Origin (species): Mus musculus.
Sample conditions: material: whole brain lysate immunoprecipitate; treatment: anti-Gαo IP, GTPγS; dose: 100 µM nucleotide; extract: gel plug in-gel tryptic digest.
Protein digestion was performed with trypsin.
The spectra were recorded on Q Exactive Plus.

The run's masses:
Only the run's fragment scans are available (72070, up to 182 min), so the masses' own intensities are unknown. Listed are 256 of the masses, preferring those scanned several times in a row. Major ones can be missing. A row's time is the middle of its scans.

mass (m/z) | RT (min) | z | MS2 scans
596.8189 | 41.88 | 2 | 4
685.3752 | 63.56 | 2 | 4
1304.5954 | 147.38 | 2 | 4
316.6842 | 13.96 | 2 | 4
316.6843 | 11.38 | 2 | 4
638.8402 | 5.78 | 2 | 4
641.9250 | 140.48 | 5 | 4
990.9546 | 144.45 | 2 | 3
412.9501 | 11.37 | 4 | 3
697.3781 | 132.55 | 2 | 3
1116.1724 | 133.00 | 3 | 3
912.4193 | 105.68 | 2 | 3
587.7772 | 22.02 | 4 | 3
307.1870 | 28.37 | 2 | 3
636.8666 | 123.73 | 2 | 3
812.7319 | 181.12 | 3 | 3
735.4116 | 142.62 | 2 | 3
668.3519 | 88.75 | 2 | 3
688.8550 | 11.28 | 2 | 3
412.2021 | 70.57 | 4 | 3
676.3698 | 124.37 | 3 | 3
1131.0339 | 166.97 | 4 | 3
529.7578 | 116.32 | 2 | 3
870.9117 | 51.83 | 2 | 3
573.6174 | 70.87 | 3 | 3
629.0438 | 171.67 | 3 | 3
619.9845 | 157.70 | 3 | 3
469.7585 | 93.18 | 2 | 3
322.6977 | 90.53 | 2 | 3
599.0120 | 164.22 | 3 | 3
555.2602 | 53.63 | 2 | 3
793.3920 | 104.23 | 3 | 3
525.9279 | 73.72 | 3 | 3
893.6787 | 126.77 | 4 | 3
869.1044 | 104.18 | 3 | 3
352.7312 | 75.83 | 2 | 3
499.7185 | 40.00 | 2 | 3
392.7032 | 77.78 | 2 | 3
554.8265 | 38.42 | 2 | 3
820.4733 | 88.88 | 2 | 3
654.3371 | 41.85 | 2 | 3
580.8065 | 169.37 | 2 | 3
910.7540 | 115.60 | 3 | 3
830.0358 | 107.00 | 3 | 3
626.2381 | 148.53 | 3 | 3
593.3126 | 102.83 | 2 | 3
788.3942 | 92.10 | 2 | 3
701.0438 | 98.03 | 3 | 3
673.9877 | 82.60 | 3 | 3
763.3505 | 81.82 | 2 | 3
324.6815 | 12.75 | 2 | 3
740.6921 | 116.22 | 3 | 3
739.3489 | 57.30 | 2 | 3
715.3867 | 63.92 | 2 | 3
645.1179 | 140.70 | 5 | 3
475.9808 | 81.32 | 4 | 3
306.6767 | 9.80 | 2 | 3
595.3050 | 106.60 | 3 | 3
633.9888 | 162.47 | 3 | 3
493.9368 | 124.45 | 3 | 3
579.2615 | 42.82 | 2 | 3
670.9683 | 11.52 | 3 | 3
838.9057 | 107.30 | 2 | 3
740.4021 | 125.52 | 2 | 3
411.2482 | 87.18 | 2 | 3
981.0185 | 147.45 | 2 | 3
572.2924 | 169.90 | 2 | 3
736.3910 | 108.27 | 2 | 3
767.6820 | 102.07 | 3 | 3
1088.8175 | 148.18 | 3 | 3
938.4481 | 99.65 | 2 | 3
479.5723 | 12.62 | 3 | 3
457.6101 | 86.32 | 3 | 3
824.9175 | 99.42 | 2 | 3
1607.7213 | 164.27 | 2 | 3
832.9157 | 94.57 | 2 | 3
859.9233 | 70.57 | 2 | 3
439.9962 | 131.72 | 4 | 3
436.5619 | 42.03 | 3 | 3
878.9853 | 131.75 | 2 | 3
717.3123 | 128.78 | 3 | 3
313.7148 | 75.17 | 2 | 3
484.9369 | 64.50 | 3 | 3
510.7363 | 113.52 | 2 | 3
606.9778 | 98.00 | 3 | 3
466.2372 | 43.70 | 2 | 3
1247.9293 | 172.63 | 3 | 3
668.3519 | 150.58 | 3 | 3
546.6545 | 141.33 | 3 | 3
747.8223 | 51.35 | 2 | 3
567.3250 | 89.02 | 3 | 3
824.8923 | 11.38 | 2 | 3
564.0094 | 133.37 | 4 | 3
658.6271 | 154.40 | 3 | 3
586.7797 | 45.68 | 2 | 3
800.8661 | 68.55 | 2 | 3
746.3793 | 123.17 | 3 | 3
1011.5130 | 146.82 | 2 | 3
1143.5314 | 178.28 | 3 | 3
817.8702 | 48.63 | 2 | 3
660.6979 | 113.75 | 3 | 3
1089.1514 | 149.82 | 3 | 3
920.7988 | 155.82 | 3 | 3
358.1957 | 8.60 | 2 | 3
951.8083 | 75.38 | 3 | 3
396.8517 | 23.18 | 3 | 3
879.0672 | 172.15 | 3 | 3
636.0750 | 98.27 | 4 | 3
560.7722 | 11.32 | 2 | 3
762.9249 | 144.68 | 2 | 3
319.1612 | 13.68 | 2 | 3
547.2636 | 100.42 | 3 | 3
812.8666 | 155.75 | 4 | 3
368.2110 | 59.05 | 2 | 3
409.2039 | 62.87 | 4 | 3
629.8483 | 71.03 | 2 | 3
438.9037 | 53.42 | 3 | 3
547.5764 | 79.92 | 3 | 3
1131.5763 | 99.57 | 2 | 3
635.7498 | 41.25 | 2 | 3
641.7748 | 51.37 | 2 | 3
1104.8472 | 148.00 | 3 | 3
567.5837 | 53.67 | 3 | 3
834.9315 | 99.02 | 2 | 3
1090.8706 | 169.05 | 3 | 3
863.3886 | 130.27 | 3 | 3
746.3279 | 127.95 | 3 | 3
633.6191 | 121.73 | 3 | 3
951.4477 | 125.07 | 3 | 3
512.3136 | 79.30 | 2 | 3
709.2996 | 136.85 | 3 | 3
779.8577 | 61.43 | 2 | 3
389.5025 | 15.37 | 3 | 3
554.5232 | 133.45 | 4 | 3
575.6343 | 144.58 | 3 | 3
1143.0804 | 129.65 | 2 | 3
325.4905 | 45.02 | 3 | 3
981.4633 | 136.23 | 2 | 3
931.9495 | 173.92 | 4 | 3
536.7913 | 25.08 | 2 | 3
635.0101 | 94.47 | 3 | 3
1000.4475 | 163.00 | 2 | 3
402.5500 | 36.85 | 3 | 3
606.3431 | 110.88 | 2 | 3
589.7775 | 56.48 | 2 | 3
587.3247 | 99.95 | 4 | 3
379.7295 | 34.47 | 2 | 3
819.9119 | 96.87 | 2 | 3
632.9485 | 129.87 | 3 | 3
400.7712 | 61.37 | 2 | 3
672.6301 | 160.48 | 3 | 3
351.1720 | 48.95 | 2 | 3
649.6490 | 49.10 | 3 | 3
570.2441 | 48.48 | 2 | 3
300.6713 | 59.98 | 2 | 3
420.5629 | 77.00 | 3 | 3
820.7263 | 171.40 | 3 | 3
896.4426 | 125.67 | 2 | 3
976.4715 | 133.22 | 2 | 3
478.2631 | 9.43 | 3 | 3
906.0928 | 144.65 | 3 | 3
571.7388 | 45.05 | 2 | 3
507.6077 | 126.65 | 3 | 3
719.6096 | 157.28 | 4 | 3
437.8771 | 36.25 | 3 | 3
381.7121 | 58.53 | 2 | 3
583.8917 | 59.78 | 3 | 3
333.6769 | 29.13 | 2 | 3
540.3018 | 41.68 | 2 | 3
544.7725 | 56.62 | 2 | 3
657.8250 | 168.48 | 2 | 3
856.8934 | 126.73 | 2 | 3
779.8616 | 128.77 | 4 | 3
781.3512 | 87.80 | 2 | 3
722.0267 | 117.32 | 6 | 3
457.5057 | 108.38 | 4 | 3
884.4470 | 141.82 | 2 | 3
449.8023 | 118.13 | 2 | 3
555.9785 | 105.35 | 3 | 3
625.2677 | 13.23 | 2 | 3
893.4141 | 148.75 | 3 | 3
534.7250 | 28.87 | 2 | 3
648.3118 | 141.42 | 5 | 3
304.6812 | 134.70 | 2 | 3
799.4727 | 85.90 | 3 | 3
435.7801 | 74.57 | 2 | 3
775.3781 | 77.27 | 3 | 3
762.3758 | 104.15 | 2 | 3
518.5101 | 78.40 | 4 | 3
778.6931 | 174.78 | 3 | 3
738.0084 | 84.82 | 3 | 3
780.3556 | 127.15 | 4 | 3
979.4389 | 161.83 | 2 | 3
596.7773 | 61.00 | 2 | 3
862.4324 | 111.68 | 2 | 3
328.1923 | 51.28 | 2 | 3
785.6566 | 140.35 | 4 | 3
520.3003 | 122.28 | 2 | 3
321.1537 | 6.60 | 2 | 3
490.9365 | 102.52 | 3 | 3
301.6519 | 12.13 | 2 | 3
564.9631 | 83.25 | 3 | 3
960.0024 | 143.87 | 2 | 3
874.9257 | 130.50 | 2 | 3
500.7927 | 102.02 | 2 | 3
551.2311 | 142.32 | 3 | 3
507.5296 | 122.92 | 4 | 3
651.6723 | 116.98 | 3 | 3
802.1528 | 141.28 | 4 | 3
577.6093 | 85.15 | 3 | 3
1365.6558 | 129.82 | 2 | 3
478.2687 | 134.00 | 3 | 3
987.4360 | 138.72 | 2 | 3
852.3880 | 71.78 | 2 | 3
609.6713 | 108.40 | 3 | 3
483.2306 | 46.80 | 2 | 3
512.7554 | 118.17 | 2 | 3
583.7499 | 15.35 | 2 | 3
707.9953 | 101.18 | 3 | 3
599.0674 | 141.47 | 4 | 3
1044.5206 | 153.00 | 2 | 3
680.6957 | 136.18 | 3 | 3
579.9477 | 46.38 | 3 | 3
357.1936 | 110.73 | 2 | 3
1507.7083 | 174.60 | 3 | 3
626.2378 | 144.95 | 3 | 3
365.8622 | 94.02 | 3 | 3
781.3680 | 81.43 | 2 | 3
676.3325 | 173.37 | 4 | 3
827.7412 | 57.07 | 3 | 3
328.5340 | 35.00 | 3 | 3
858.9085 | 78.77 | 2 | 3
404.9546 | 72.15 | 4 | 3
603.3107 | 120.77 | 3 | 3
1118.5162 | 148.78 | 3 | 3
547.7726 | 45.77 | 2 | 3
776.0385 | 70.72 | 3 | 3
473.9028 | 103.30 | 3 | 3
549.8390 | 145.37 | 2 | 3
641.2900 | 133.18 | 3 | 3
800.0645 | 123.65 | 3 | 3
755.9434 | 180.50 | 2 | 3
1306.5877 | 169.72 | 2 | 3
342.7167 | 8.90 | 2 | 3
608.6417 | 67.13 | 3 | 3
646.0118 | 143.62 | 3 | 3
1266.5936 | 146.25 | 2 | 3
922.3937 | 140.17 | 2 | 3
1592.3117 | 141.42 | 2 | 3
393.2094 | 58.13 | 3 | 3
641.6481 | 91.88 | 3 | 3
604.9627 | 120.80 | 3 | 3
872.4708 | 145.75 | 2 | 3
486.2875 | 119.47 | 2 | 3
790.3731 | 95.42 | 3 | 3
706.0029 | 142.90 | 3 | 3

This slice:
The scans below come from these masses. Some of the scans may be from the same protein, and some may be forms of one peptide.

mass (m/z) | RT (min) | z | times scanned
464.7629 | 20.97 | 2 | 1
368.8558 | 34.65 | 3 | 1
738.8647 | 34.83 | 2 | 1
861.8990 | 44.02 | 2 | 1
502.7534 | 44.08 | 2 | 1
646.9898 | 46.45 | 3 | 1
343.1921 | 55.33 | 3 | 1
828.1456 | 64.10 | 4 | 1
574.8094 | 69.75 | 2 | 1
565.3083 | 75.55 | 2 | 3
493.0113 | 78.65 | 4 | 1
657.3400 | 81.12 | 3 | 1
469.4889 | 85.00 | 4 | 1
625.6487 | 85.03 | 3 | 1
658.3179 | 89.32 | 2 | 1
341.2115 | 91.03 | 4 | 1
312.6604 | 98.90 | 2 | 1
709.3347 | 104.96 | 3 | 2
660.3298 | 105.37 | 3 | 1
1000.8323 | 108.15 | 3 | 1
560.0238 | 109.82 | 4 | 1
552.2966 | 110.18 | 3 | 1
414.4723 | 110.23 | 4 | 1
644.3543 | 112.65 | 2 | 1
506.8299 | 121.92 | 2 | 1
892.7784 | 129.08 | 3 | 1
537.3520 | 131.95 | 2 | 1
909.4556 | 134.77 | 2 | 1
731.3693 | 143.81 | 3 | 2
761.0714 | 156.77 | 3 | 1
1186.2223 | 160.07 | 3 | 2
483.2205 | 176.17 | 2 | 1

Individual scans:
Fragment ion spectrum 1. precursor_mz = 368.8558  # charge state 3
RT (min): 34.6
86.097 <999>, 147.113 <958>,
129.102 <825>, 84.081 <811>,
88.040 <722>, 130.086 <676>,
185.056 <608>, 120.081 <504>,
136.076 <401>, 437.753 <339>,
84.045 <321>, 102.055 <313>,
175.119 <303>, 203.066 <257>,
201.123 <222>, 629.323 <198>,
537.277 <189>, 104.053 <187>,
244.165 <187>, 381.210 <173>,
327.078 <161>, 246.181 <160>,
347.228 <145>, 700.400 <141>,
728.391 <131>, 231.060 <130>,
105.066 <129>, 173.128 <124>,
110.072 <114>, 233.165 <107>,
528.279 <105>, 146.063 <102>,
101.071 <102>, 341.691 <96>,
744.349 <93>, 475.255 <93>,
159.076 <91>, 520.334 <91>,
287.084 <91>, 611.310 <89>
Interpreted peaks: 147.113 (y1); 246.181 (y2); 347.228 (y3); 381.210 (y6++); 437.753 (y7++); 231.060 (b2); 129.102 (y1-H2O); 130.086 (y1-NH3); 88.040 (a1); 203.066 (a2); 528.279 (int. LREE); 84.045 (imm(E-H2O)); 84.081 (imm(K-NH3)); 86.097 (imm(L/I)); 102.055 (imm(E))
Candidate: DDLREETVK - high

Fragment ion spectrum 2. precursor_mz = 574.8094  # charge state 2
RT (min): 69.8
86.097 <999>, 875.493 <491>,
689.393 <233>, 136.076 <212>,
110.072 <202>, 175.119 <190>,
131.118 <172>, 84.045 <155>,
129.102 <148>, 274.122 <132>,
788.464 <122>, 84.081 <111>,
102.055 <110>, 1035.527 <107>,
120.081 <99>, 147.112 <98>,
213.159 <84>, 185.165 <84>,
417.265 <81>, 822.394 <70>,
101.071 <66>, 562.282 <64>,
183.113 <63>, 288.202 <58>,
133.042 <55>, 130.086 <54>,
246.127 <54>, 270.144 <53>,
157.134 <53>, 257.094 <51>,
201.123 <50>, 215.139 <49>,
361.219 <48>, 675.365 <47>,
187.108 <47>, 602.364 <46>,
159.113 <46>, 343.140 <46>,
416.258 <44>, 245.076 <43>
Interpreted peaks: 175.119 (y1); 361.219 (y3); 602.364 (y5); 689.393 (y6); 788.464 (y7); 875.493 (y8); 1035.527 (y9); 274.122 (b2); 343.140 (b3-H2O); 246.127 (a2); 159.113 (int. SV-CO); 183.113 (int. LS-H2O); 187.108 (int. SV); 201.123 (int. LS); 84.045 (imm(Q-NH3)); 86.097 (imm(L/I)); 101.071 (imm(Q)); 133.042 (imm(C(cam)))
Candidate: IC(cam)SVSQLSVR - high

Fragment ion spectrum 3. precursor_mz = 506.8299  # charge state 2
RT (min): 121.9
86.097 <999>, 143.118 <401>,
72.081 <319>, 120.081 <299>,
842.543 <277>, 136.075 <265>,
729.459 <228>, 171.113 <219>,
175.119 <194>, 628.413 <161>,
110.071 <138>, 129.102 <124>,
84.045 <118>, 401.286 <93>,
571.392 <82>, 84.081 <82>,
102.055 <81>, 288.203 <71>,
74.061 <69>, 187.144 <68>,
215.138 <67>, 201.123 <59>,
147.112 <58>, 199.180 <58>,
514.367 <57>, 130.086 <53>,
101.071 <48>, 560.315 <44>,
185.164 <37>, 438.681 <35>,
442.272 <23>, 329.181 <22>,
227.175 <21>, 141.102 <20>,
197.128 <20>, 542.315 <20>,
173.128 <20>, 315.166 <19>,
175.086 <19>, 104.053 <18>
Interpreted peaks: 175.119 (y1); 288.203 (y2); 401.286 (y3); 514.367 (y4); 628.413 (y5); 729.459 (y6); 842.543 (y7); 171.113 (b2); 143.118 (a2); 187.144 (int. LT-CO); 197.128 (int. LT-H2O); 199.180 (int. IL-CO); 215.138 (int. LT); 227.175 (int. IL); 329.181 (int. LTN); 72.081 (imm(V)); 74.061 (imm(T)); 86.097 (imm(L/I))
Candidate: AVLTNILLR - high

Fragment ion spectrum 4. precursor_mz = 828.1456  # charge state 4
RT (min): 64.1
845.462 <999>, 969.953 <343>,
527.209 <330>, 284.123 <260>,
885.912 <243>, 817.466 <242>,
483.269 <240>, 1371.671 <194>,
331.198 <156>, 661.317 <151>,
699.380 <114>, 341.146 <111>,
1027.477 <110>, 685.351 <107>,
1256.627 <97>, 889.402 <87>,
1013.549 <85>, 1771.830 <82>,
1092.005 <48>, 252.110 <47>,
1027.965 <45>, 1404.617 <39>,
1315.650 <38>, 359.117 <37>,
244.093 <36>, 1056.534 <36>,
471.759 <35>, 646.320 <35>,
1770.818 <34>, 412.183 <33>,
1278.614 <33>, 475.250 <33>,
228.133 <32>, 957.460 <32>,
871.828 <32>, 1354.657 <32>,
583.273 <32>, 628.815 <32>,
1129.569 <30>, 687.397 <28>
Interpreted peaks: 331.198 (y3); 475.250 (y5); 661.317 (y7); 1770.818 (y17); 885.912 (y17++); 969.953 (y19++); 1027.477 (y20++); 483.269 (b5); 845.462 (b9); 471.759 (b10++); 1013.549 (b11); 1256.627 (b14); 628.815 (b14++); 1371.671 (b15); 1354.657 (b15-NH3); 817.466 (a9); 244.093 (int. ADG); 284.123 (int. PAD); 341.146 (int. PADG); 359.117 (int. DGAD); 412.183 (int. PADGA); 527.209 (int. PADGAD)
Candidate: ASAPRPPPAPADGADPAPVEESEARPDGEGSPSK - fairly high

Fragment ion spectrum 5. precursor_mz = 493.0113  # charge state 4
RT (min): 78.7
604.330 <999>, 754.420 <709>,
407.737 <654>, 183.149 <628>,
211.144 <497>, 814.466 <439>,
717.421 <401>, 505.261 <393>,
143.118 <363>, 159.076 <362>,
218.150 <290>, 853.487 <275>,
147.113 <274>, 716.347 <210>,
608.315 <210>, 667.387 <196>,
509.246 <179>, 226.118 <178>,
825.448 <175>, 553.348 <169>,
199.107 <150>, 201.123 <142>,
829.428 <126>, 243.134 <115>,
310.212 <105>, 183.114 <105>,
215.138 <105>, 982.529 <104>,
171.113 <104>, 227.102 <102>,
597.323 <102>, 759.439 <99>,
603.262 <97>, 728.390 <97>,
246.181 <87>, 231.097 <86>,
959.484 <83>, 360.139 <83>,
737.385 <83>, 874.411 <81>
Interpreted peaks: 147.113 (y1); 246.181 (y2); 553.348 (y5); 667.387 (y6); 754.420 (y7); 853.487 (y8); 982.529 (y9); 604.330 (y16+++); 159.076 (b2); 874.411 (b8); 608.315 (b11++); 737.385 (y7-NH3); 360.139 (int. TEE)
Candidate: SALDKTEELEVSNGHLVK - high

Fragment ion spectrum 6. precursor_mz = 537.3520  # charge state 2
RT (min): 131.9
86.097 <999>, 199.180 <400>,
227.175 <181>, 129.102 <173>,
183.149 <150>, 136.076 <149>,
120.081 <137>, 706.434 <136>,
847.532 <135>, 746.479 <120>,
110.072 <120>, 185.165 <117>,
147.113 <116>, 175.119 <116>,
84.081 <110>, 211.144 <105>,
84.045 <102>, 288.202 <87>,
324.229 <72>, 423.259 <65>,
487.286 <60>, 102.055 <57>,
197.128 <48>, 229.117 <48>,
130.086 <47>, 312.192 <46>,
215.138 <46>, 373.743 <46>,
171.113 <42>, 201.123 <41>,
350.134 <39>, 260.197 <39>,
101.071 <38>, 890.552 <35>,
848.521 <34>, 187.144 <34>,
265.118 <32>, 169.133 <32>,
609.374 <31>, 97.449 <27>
Interpreted peaks: 147.113 (y1); 260.197 (y2); 423.259 (y3); 746.479 (y6); 373.743 (y6++); 847.532 (y7); 227.175 (b2); 129.102 (y1-H2O); 130.086 (y1-NH3); 199.180 (a2); 183.149 (int. PI-CO); 187.144 (int. IT-CO); 197.128 (int. IT-H2O); 211.144 (int. PI); 215.138 (int. IT); 312.192 (int. ITP); 324.229 (int. PII); 84.081 (imm(K-NH3)); 86.097 (imm(L/I)); 136.076 (imm(Y))
Candidate: LITPIIYIK - high

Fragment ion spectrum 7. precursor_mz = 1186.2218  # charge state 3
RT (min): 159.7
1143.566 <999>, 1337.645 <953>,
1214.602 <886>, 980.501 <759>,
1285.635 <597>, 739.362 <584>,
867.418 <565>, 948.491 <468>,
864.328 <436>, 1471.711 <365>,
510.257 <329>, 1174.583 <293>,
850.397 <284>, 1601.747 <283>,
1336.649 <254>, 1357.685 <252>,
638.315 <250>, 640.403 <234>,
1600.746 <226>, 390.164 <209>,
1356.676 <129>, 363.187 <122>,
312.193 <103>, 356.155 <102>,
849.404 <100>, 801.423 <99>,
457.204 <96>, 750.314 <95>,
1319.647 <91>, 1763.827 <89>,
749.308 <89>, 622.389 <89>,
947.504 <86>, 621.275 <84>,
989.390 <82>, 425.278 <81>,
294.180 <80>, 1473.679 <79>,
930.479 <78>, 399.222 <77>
Interpreted peaks: no assignments
Candidate: not identified
Some peaks fit a peptide that may have been co-isolated: KSPLTIC(cam)FPEYPGSNTYEDAAAYIQTQFESK (3+, m/z 1185.89): 363.187 (y3); 510.257 (y4); 638.315 (y5); 640.403 (b6); 739.362 (y6); 867.418 (y7); 947.504 (b8); 980.501 (y8); 1143.566 (y9); 1214.602 (y10); 1285.635 (y11); 1356.676 (y12); 1471.711 (y13); 1600.746 (y14)

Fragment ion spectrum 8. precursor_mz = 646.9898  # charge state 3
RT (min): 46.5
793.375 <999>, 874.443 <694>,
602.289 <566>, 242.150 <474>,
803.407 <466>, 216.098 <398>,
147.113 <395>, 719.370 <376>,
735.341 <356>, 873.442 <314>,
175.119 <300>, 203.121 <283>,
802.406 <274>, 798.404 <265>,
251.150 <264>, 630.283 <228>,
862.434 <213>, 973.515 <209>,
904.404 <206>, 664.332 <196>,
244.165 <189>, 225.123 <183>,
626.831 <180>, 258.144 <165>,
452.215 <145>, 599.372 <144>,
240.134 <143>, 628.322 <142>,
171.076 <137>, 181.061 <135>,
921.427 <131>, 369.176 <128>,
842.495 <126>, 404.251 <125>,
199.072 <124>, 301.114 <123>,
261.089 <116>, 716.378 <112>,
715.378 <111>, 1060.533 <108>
Interpreted peaks: 175.119 (y1); 626.831 (y11++); 719.370 (y13++); 798.404 (y15++); 862.434 (y16++); 216.098 (b2); 199.072 (b2-NH3)
Candidate: SQQSAGQGLGEAPRPHYR - fairly high

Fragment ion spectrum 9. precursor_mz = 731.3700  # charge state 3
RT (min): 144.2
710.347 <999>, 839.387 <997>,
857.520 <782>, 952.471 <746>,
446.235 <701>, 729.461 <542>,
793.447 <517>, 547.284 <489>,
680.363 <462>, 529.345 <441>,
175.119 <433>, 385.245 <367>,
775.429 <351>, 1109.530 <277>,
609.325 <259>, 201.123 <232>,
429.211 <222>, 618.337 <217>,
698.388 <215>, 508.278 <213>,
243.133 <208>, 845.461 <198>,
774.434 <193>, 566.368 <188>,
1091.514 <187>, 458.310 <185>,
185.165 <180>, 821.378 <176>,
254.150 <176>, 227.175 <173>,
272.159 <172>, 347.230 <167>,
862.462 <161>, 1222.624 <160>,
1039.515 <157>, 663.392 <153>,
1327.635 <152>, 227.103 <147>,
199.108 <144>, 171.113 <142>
Interpreted peaks: 175.119 (y1); 446.235 (y4); 547.284 (y5); 710.347 (y6); 839.387 (y7); 952.471 (y8); 199.108 (b2); 609.325 (b6); 680.363 (b7); 793.447 (b8); 429.211 (y4-NH3); 821.378 (y7-H2O); 775.429 (b8-H2O); 1109.530 (b11-H2O); 1222.624 (b12-H2O); 171.113 (a2); 201.123 (int. SL); 227.103 (int. PE); 227.175 (int. LL); 243.133 (int. LE); 508.278 (int. PPEAI)
Candidate: TPPEAIALC(cam)SSLLEYTPSSR - high

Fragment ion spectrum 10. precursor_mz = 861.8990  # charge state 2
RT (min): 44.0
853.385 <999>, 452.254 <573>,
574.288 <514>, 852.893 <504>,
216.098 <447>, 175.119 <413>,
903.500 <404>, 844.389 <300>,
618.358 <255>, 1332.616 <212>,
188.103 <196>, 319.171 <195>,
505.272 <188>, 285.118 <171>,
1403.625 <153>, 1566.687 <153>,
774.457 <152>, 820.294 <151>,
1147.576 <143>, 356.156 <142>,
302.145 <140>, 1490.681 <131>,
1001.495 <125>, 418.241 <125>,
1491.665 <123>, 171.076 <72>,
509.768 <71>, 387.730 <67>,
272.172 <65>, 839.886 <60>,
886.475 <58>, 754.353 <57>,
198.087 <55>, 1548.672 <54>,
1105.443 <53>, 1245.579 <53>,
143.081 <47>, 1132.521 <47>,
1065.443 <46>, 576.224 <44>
Interpreted peaks: 175.119 (y1); 319.171 (y3); 418.241 (y4); 505.272 (y5); 618.358 (y6); 774.457 (y7); 903.500 (y8); 452.254 (y8++); 509.768 (y9++); 1147.576 (y10); 574.288 (y10++); 754.353 (y14++); 216.098 (b2); 576.224 (b6); 820.294 (b8); 1105.443 (b10); 1548.672 (b15); 302.145 (y3-NH3); 886.475 (y8-NH3); 1001.495 (y9-NH3); 1245.579 (y11-NH3); 1332.616 (y12-NH3); 1403.625 (y13-NH3); 1490.681 (y14-NH3); 198.087 (b2-H2O); 285.118 (b3-H2O); 356.156 (b4-H2O); 188.103 (a2); 852.893 (precursor-H2O++); 853.385 (precursor-NH3++)
Candidate: NTSASDEDERLSVGSR - high

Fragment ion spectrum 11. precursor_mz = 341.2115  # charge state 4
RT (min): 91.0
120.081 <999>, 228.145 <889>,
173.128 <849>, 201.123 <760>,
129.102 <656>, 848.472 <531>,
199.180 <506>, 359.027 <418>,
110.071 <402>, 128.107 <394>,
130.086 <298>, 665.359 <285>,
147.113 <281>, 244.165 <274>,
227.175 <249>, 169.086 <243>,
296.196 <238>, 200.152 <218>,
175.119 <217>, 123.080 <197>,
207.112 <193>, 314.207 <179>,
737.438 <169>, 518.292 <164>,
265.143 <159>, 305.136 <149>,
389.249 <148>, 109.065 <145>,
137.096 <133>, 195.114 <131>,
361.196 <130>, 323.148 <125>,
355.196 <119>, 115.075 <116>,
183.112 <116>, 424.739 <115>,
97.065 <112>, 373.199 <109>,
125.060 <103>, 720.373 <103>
Interpreted peaks: 147.113 (y1); 737.438 (y6); 227.175 (b2); 314.207 (b3); 129.102 (y1-H2O); 130.086 (y1-NH3); 296.196 (b3-H2O); 199.180 (a2); 110.071 (imm(H))
Candidate: LLSLPTSLRPHK - fairly high

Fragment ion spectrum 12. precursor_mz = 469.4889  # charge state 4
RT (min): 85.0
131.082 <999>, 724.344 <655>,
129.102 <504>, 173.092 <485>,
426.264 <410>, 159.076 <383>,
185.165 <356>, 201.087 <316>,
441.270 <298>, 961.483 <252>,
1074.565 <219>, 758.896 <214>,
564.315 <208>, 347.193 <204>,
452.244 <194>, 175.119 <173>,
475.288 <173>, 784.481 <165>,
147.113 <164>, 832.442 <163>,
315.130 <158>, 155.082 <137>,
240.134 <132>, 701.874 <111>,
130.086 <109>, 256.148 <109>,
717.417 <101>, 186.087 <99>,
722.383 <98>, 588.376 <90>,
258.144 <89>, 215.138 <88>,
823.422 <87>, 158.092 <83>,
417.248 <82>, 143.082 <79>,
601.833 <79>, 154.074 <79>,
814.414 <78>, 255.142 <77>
Interpreted peaks: 147.113 (y1); 347.193 (y3); 475.288 (y4); 588.376 (y5); 717.417 (y6); 832.442 (y7); 961.483 (y8); 1074.565 (y9); 601.833 (y10++); 701.874 (y12++); 758.896 (y13++); 823.422 (y14++); 159.076 (b2); 129.102 (y1-H2O); 130.086 (y1-NH3); 258.144 (y2-H2O); 131.082 (a2); 143.082 (int. AA); 158.092 (int. NA-CO); 173.092 (int. AE-CO); 186.087 (int. NA); 201.087 (int. AE); 315.130 (int. AEN)
Candidate: SAAENAEKIEDELKAEK - high

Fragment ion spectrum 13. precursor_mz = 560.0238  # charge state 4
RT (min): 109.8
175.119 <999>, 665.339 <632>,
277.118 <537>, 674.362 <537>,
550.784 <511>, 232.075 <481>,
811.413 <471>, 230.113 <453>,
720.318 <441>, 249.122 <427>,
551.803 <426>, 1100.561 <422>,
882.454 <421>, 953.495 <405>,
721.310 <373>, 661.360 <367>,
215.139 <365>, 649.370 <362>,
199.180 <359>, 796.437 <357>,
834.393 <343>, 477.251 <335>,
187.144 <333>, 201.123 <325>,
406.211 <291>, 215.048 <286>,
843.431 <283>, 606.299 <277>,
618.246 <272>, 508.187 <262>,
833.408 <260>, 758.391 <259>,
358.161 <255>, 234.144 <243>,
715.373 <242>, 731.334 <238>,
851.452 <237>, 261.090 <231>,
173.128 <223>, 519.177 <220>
Interpreted peaks: 175.119 (y1); 674.362 (y5); 811.413 (y6); 406.211 (y6++); 882.454 (y7); 953.495 (y8); 477.251 (y8++); 1100.561 (y9); 550.784 (y9++); 665.339 (y11++); 758.391 (y13++); 232.075 (b2); 508.187 (b4); 606.299 (y10-NH3++); 173.128 (int. VT-CO); 187.144 (int. LT-CO); 201.123 (int. VT); 215.139 (int. LT); 230.113 (int. TQ); 249.122 (int. FE-CO); 277.118 (int. FE)
Candidate: AC(cam)FELTSVTQFAAHQENKR - high

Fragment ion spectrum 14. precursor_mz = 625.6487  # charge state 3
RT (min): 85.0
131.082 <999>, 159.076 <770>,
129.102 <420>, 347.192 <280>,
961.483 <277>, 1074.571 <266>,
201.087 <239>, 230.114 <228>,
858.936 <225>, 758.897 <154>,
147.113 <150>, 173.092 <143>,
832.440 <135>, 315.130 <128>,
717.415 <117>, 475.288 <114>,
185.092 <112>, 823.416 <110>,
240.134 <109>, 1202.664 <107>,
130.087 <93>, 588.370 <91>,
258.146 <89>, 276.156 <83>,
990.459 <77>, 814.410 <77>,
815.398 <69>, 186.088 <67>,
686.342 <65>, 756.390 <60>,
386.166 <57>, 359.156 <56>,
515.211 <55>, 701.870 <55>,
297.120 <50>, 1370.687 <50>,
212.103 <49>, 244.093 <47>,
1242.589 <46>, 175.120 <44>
Same neutral mass as scan 12, in a different charge state and at about the same time. The peaks in common include that scan's y5, y6, y7, y8, y9, y12++, y13++ and y14++.
Interpreted peaks: 147.113 (y1); 276.156 (y2); 347.192 (y3); 475.288 (y4); 588.370 (y5); 717.415 (y6); 832.440 (y7); 961.483 (y8); 1074.571 (y9); 1202.664 (y10); 701.870 (y12++); 758.897 (y13++); 823.416 (y14++); 858.936 (y15++); 159.076 (b2); 230.114 (b3); 359.156 (b4); 129.102 (y1-H2O); 130.087 (y1-NH3); 258.146 (y2-H2O); 814.410 (y14-H2O++); 212.103 (b3-H2O); 131.082 (a2); 173.092 (int. AE-CO); 186.088 (int. NA); 201.087 (int. AE); 244.093 (int. EN); 297.120 (int. AEN-H2O); 315.130 (int. AEN); 386.166 (int. AAEN)
Candidate: SAAENAEKIEDELKAEK - high

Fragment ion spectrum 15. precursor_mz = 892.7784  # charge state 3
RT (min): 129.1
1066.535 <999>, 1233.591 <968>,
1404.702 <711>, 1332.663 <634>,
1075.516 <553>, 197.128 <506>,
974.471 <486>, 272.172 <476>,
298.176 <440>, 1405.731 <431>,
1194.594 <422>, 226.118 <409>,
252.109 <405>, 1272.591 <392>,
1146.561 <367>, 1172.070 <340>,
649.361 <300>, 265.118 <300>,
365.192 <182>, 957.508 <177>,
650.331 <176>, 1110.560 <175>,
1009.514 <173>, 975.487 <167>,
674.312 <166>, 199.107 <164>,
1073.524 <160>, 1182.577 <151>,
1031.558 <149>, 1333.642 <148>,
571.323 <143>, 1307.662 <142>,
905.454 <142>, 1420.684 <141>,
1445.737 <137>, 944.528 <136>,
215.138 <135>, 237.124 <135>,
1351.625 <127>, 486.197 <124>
Interpreted peaks: 272.172 (y2); 649.361 (y5); 1009.514 (y8); 1066.535 (y9); 1194.594 (y10); 674.312 (b6); 1272.591 (b11); 265.118 (b5-NH3++); 1351.625 (b12-H2O)
Candidate: SSKDQQPQMELPLQGC(cam)SITYIPR - fairly high

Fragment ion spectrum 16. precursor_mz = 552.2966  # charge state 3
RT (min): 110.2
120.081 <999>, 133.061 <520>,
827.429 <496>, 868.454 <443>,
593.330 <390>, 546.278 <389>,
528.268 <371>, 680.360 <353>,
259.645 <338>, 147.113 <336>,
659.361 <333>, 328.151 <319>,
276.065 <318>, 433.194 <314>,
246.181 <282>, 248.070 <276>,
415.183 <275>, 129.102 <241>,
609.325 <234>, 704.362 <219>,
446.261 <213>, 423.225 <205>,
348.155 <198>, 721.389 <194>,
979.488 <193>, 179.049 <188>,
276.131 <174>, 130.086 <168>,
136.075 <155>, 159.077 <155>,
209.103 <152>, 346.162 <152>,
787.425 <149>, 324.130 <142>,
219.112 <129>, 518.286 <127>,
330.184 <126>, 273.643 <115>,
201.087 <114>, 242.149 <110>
Interpreted peaks: 147.113 (y1); 246.181 (y2); 446.261 (y4); 593.330 (y5); 721.389 (y6); 868.454 (y7); 209.103 (b2); 346.162 (b3); 433.194 (b4); 546.278 (b5); 273.643 (b5++); 659.361 (b6); 330.184 (b6++); 787.425 (b7); 129.102 (y1-H2O); 130.086 (y1-NH3); 704.362 (y6-NH3); 979.488 (y8-NH3); 328.151 (b3-H2O); 415.183 (b4-H2O); 528.268 (b5-H2O); 518.286 (a5); 201.087 (int. AE); 219.112 (int. FA); 242.149 (int. LQ); 348.155 (int. FAE); 120.081 (imm(F))
Candidate: HAHSILQFQFAEVK - high

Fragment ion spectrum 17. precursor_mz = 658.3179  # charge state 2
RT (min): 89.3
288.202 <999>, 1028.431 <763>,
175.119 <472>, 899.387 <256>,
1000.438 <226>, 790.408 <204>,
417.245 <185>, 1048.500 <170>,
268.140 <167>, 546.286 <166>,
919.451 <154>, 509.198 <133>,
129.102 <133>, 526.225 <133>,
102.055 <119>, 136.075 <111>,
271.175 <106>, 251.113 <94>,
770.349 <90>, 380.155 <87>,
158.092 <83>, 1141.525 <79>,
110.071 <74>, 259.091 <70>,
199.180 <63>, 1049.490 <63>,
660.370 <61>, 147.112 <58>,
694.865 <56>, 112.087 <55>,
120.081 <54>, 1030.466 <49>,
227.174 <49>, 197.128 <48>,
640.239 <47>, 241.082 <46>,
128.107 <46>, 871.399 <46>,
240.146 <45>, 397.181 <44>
Interpreted peaks: 175.119 (y1); 288.202 (y2); 417.245 (y3); 546.286 (y4); 790.408 (y6); 919.451 (y7); 1048.500 (y8); 268.140 (b2); 397.181 (b3); 526.225 (b4); 770.349 (b6); 899.387 (b7); 1028.431 (b8); 1141.525 (b9); 158.092 (y1-NH3); 271.175 (y2-NH3); 251.113 (b2-NH3); 380.155 (b3-NH3); 509.198 (b4-NH3); 640.239 (b5-NH3); 240.146 (a2); 871.399 (a7); 1000.438 (a8); 241.082 (int. EE-H2O); 259.091 (int. EE); 102.055 (imm(E)); 112.087 (imm(R-NH3))
Candidate: (pyro)-QREEMLEEIR - high

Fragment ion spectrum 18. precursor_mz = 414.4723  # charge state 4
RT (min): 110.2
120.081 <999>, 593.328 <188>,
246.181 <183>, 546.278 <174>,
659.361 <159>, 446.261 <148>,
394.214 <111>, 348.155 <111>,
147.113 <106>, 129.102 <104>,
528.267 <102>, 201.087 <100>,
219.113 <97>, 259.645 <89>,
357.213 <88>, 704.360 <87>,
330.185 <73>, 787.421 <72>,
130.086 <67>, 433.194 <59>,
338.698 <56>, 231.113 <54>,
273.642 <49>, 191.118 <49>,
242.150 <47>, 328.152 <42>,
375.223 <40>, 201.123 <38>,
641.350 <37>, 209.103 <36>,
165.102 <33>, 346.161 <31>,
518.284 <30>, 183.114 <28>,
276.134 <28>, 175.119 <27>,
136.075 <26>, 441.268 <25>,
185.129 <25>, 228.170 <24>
Same neutral mass as scan 16, in a different charge state and at about the same time. Shared peaks include that scan's b5++, b6, b6++, b7, y1, y2, y4 and y5.
Interpreted peaks: 147.113 (y1); 246.181 (y2); 375.223 (y3); 446.261 (y4); 593.328 (y5); 209.103 (b2); 346.161 (b3); 433.194 (b4); 546.278 (b5); 273.642 (b5++); 659.361 (b6); 330.185 (b6++); 787.421 (b7); 394.214 (b7++); 129.102 (y1-H2O); 130.086 (y1-NH3); 228.170 (y2-H2O); 357.213 (y3-H2O); 704.360 (y6-NH3); 328.152 (b3-H2O); 528.267 (b5-H2O); 641.350 (b6-H2O); 518.284 (a5); 183.114 (int. SI-H2O); 191.118 (int. FA-CO); 201.087 (int. AE); 201.123 (int. SI); 219.113 (int. FA); 242.150 (int. LQ); 276.134 (int. QF); 348.155 (int. FAE); 120.081 (imm(F))
Candidate: HAHSILQFQFAEVK - high

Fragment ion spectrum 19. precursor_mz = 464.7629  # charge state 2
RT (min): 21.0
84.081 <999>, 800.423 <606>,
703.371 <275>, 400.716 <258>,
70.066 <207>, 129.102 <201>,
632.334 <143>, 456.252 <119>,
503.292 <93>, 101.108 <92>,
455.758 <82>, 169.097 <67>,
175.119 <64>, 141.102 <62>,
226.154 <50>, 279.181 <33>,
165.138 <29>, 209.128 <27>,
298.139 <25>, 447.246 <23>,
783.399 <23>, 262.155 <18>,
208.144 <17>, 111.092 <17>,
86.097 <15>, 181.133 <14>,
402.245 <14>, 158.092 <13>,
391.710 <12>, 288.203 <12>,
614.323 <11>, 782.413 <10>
Interpreted peaks: 175.119 (y1); 288.203 (y2); 402.245 (y3); 503.292 (y4); 632.334 (y5); 703.371 (y6); 800.423 (y7); 400.716 (y7++); 226.154 (b2); 158.092 (y1-NH3); 614.323 (y5-H2O); 782.413 (y7-H2O); 783.399 (y7-NH3); 391.710 (y7-H2O++); 208.144 (b2-H2O); 209.128 (b2-NH3); 279.181 (b3-H2O); 101.108 (a1); 455.758 (precursor-H2O++); 456.252 (precursor-NH3++); 141.102 (int. PA-CO); 169.097 (int. PA); 298.139 (int. PAE); 70.066 (imm(P)); 84.081 (imm(K-NH3)); 86.097 (imm(L/I))
Candidate: KPAETNLR - high

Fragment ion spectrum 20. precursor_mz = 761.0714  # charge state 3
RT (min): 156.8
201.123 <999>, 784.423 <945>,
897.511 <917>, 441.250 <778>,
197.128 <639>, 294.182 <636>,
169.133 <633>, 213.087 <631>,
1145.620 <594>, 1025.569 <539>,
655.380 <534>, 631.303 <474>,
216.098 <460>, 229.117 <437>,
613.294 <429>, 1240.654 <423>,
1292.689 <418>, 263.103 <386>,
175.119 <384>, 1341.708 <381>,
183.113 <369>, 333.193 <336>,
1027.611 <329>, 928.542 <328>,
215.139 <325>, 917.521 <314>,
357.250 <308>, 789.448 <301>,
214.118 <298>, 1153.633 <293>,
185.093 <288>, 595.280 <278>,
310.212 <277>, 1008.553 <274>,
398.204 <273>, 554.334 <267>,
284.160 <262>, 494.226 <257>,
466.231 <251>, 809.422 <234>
Interpreted peaks: 294.182 (y2); 441.250 (y3); 554.334 (y4); 655.380 (y5); 784.423 (y6); 897.511 (y7); 1025.569 (y8); 1153.633 (y9); 1240.654 (y10); 1341.708 (y11); 214.118 (b3); 631.303 (b7); 1008.553 (y8-NH3); 398.204 (b5-H2O); 613.294 (b7-H2O); 809.422 (b9-H2O); 169.133 (int. PV-CO); 197.128 (int. PV); 215.139 (int. LT); 216.098 (int. SQ); 310.212 (int. PVL)
Candidate: AAATTSQPVLTSQQIETIFFK - high

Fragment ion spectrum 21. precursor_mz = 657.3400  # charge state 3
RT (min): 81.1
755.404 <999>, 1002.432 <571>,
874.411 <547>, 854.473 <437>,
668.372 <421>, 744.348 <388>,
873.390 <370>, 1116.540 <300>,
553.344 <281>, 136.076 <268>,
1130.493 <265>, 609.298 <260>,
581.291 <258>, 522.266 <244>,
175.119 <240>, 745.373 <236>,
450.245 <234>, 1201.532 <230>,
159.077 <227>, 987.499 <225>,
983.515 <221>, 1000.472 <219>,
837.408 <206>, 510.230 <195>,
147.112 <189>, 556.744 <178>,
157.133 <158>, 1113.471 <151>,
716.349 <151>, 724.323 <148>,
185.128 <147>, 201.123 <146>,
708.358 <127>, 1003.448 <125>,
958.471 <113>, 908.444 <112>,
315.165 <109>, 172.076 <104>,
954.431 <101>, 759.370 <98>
Against scan 5, this peptide measures about 0.98 Da heavier. Recurring here: scan 5's b2, b8, y1 and y5. Shifted by that mass: that scan's y6 to 668.372, y7 to 755.404, y8 to 854.473, y9 to 983.515.
Interpreted peaks: 147.112 (y1); 553.344 (y5); 668.372 (y6); 755.404 (y7); 854.473 (y8); 983.515 (y9); 159.077 (b2); 745.373 (b7); 874.411 (b8); 987.499 (b9); 1116.540 (b10); 157.133 (int. AL-CO); 185.128 (int. AL)
Candidate: SALDKTEELEVSN(deam)GHLVK - fairly high

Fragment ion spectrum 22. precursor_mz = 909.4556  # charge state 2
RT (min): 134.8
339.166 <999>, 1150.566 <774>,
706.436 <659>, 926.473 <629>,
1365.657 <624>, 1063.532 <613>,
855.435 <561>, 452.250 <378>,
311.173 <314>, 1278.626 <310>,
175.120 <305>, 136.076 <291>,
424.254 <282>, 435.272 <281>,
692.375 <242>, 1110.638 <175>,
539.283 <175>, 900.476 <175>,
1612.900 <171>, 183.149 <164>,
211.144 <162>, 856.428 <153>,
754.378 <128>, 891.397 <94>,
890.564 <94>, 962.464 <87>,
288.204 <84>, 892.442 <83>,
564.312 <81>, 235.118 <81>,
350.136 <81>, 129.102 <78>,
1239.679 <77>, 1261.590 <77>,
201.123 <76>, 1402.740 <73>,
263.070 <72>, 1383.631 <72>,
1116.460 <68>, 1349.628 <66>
Interpreted peaks: no assignments
Candidate: unidentified

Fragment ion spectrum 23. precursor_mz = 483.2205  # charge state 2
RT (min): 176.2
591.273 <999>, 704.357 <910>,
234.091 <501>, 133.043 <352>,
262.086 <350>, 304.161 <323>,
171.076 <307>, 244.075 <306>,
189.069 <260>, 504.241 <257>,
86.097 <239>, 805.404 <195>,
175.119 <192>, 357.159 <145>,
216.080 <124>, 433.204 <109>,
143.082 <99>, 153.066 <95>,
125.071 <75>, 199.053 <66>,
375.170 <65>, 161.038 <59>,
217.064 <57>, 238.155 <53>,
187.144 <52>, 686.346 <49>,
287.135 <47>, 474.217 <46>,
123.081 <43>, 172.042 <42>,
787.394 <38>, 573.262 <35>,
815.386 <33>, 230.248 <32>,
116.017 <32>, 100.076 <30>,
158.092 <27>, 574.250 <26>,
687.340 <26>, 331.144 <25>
Interpreted peaks: 175.119 (y1); 591.273 (y5); 704.357 (y6); 262.086 (b2); 375.170 (b3); 158.092 (y1-NH3); 573.262 (y5-H2O); 574.250 (y5-NH3); 287.135 (y5-H2O++); 686.346 (y6-H2O); 244.075 (b2-H2O); 357.159 (b3-H2O); 234.091 (a2); 474.217 (precursor-H2O++); 86.097 (imm(L/I))
Candidate: M(ox)NLAEESR - fairly high

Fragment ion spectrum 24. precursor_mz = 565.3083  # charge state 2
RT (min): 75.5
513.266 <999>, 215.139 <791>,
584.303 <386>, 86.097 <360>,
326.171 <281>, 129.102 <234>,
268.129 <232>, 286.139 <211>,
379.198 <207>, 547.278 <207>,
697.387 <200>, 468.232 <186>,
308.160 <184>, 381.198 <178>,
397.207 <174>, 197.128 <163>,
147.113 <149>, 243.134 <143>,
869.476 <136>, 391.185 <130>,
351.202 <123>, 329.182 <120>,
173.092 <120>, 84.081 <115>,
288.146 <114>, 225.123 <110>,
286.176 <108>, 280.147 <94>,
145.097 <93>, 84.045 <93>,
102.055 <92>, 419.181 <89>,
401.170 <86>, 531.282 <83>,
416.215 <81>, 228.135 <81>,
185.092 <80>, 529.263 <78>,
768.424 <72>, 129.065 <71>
Interpreted peaks: 147.113 (y1); 416.215 (y4); 243.134 (b2); 129.102 (y1-H2O); 768.424 (y7-H2O); 869.476 (y8-H2O); 225.123 (b2-H2O); 326.171 (b3-H2O); 697.387 (b6-NH3); 215.139 (a2); 84.045 (imm(E-H2O)); 84.081 (imm(K-NH3)); 86.097 (imm(L/I)); 102.055 (imm(E))
Candidate: (ac)-TVTLKEDPGK - very low

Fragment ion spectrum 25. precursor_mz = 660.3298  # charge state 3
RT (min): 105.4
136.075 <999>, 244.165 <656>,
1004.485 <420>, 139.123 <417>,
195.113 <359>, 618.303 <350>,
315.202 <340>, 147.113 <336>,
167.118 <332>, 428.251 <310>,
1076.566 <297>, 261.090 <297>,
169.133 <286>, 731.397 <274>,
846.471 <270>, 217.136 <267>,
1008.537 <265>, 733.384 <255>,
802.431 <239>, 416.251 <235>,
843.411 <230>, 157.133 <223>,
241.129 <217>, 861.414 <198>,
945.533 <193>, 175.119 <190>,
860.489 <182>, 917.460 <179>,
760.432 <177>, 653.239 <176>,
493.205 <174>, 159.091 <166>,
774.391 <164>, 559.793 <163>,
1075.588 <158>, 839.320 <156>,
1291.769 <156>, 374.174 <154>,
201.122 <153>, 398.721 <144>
Interpreted peaks: 147.113 (y1); 315.202 (y3); 416.251 (y4); 618.303 (y6); 731.397 (y7); 802.431 (y8); 917.460 (y9); 1004.485 (y10); 774.391 (b7); 861.414 (b8); 201.122 (y2-NH3); 241.129 (b2-NH3); 843.411 (b8-H2O)
Candidate: TRPGSFQSLSDALSDTPAK via the M+1 peak - fairly high

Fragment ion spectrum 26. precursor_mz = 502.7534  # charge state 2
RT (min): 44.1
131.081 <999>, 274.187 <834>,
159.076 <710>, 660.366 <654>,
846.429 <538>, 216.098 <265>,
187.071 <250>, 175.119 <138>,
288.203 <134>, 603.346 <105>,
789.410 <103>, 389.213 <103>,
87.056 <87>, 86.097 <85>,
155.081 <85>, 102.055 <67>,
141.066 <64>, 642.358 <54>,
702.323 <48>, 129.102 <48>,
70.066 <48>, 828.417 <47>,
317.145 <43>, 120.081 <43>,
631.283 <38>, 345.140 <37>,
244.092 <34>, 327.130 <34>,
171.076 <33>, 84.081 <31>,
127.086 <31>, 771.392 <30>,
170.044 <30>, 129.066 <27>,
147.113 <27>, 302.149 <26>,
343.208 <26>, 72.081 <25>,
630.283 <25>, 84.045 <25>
Interpreted peaks: 175.119 (y1); 274.187 (y2); 389.213 (y3); 603.346 (y5); 660.366 (y6); 789.410 (y7); 846.429 (y8); 159.076 (b2); 216.098 (b3); 345.140 (b4); 642.358 (y6-H2O); 771.392 (y7-H2O); 828.417 (y8-H2O); 141.066 (b2-H2O); 327.130 (b4-H2O); 131.081 (a2); 317.145 (a4); 129.066 (int. AG); 187.071 (int. GE); 244.092 (int. GEG); 72.081 (imm(V)); 84.045 (imm(E-H2O)); 86.097 (imm(L/I)); 102.055 (imm(E))
Candidate: SAGEGTLDVR - high

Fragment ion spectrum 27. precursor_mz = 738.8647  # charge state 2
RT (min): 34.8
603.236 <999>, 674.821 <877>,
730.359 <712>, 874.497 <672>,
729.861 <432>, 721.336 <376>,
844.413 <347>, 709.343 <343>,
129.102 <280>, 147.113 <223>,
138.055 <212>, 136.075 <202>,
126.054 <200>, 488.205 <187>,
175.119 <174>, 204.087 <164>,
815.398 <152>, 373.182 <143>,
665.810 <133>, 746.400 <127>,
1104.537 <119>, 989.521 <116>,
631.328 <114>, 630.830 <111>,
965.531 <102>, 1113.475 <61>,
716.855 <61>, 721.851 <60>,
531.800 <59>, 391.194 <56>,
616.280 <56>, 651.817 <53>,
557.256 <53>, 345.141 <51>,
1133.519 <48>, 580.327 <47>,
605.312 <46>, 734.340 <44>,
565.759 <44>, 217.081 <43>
Interpreted peaks: 147.113 (y1); 605.312 (y5); 874.497 (y7); 989.521 (y8); 630.830 (y10++); 217.081 (b2); 373.182 (b3); 488.205 (b4); 603.236 (b5); 565.759 (b9++); 616.280 (b10++); 665.810 (b11++); 129.102 (y1-H2O); 1113.475 (b9-NH3); 729.861 (precursor-H2O++); 730.359 (precursor-NH3++); 631.328 (y10++ isotope)
Candidate: SERDDLREETVK - high

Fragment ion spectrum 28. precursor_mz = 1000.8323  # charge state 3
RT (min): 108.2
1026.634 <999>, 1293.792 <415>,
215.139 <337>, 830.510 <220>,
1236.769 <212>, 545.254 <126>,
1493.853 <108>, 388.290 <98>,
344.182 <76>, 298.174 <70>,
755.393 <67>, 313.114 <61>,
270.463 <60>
Interpreted peaks: 388.290 (y3); 830.510 (y8); 1026.634 (y10); 1236.769 (y12); 1293.792 (y13); 1493.853 (y15); 215.139 (b2); 344.182 (b3); 545.254 (b5); 755.393 (b7); 298.174 (int. SPI)
Candidate: TLENSPISSC(cam)DTSDAEGPLPVNSAAVLKK - fairly high

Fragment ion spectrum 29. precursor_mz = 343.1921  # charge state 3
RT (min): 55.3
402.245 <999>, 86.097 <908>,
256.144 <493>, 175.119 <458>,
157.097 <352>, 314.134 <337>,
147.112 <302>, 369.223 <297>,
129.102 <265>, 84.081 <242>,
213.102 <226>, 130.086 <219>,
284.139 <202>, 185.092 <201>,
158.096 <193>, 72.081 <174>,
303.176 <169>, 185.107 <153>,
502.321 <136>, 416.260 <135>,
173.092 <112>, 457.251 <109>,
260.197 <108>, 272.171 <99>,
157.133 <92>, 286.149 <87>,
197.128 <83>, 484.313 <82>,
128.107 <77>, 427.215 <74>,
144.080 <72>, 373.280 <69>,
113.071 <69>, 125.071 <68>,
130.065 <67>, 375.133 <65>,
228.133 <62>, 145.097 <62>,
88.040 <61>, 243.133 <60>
Interpreted peaks: no assignments
Candidate: unidentified

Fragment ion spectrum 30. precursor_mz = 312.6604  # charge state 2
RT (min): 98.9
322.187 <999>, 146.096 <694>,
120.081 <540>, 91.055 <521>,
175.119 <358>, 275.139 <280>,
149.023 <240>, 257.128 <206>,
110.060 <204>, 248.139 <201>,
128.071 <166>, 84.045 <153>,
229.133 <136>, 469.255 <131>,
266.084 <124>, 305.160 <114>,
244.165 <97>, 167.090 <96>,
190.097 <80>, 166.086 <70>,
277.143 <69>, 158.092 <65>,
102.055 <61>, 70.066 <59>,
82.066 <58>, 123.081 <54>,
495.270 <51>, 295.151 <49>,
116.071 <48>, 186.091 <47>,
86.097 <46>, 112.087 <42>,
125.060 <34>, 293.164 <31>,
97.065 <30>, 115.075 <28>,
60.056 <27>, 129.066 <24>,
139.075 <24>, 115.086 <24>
Interpreted peaks: no assignments
Candidate: no reliable match

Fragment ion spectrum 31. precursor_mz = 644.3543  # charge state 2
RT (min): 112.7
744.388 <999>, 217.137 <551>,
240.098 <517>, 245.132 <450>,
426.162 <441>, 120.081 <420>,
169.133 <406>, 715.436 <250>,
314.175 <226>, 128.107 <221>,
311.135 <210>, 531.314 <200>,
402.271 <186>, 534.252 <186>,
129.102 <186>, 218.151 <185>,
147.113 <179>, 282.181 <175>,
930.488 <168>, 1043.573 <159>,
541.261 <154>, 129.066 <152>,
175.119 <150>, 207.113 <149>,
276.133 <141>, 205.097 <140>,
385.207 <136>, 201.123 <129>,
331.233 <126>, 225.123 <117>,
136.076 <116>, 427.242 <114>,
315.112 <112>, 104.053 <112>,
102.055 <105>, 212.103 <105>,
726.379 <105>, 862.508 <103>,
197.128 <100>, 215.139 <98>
Interpreted peaks: 147.113 (y1); 534.252 (y5); 744.388 (y7); 930.488 (y9); 1043.573 (y10); 245.132 (b2); 129.102 (y1-H2O); 726.379 (y7-H2O); 427.242 (b4-H2O); 217.137 (a2); 541.261 (int. PLTND); 104.053 (imm(M))
Candidate: LMLSVPLTNDGK - fairly high

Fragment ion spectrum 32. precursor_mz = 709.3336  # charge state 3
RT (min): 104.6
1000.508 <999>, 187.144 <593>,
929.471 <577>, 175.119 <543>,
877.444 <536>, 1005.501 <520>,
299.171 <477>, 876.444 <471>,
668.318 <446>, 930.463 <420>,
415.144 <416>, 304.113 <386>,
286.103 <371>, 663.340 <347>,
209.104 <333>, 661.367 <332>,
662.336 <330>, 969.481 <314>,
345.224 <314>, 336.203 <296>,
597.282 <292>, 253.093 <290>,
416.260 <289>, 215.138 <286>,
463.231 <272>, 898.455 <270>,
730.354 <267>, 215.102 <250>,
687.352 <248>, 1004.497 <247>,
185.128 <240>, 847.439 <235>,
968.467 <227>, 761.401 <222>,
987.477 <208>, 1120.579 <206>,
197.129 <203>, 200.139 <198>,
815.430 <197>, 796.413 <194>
Interpreted peaks: 175.119 (y1); 416.260 (y3); 662.336 (y5); 761.401 (y6); 898.455 (y7); 969.481 (y8); 415.144 (b4); 215.102 (a2)
Candidate: (ac)-AEDGILENGTDAHVMDLQR - low

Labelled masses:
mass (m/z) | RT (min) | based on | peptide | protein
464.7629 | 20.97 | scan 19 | KPAETNLR | Glul
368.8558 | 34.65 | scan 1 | DDLREETVK | Lrrfip1 (or a close relative)
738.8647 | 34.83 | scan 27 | SERDDLREETVK | Lrrfip1 (or a close relative)
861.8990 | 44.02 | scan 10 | NTSASDEDERLSVGSR | Lrrfip1 (or a close relative)
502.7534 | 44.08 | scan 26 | SAGEGTLDVR | Lrrfip1 (or a close relative)
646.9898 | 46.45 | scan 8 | SQQSAGQGLGEAPRPHYR | Bcr
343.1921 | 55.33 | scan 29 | unassigned | -
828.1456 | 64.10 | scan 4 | ASAPRPPPAPADGADPAPVEESEARPDGEGSPSK | Bcr
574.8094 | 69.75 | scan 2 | IC(cam)SVSQLSVR | Trappc9
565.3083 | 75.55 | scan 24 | (ac)-TVTLKEDPGK (only a guess) | Qars1, if the peptide is right
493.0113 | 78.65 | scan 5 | SALDKTEELEVSNGHLVK | Lrrfip1 (or a close relative)
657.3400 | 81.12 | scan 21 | SALDKTEELEVSN(deam)GHLVK | Lrrfip1 (or a close relative)
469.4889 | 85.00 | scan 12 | SAAENAEKIEDELKAEK | Lrrfip1 (or a close relative)
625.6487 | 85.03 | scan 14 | SAAENAEKIEDELKAEK | Lrrfip1 (or a close relative)
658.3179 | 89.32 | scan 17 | (pyro)-QREEMLEEIR | Lrrfip1 (or a close relative)
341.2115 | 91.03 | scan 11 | LLSLPTSLRPHK | Trappc9
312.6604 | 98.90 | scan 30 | unassigned | -
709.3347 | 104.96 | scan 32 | (ac)-AEDGILENGTDAHVMDLQR (only a guess) | Lrrfip1 (or a close relative), if the peptide is right
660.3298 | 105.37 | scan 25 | TRPGSFQSLSDALSDTPAK via the M+1 peak | Vipas39
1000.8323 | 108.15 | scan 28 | TLENSPISSC(cam)DTSDAEGPLPVNSAAVLKK | Afap1
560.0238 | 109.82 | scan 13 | AC(cam)FELTSVTQFAAHQENKR | Appl2
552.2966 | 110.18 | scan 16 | HAHSILQFQFAEVK | Lrrfip1 (or a close relative)
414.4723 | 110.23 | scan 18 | HAHSILQFQFAEVK | Lrrfip1 (or a close relative)
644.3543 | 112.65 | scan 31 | LMLSVPLTNDGK | Appl2
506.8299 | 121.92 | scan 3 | AVLTNILLR | Afap1
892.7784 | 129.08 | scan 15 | SSKDQQPQMELPLQGC(cam)SITYIPR | Afap1
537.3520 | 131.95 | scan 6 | LITPIIYIK | Gsk3a
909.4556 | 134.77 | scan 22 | unassigned | -
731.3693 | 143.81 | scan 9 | TPPEAIALC(cam)SSLLEYTPSSR | Gsk3a
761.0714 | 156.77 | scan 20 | AAATTSQPVLTSQQIETIFFK | Bcr
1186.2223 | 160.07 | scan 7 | unassigned | -
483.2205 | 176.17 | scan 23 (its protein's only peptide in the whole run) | M(ox)NLAEESR | Uncharacterized protein (Q9D5C1) (rests on one peptide)

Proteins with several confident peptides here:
- Scans 1, 5, 10, 12, 14, 16, 17, 18, 21, 26 and 27: 8 peptides of Isoform 2 of Leucine-rich repeat flightless-interacting protein 1 (Lrrfip1, Q3UZ39-2). These scans cover residues 86-101, 341-354, 359-368, 410-421, 468-477, 570-586 and 595-612 of its 628 residues. Each could also come from a close relative. Scan 32 may belong here too.
- Scans 2 and 11: 2 peptides of Trafficking protein particle complex subunit 9 (Trappc9, Q3U0M1). These scans cover residues 38-47 and 545-556 of its 1148 residues.
- Scans 3, 15 and 28: 3 peptides of Actin filament-associated protein 1 (Afap1, Q80YS6). These scans cover residues 29-37, 185-207 and 676-704 of its 731 residues.
- Scans 4, 8 and 20: 3 peptides of Breakpoint cluster region protein (Bcr, Q6PAJ1). These scans cover residues 92-125, 216-233 and 528-548 of its 1270 residues.
- Scans 6 and 9: 2 peptides of Glycogen synthase kinase-3 alpha (Gsk3a, Q2NL51). These scans cover residues 214-222 and 373-392 of its 490 residues.
- Scans 13 and 31: 2 peptides of DCC-interacting protein 13-beta (Appl2, Q8K3G9). These scans cover residues 554-572 and 626-637 of its 662 residues.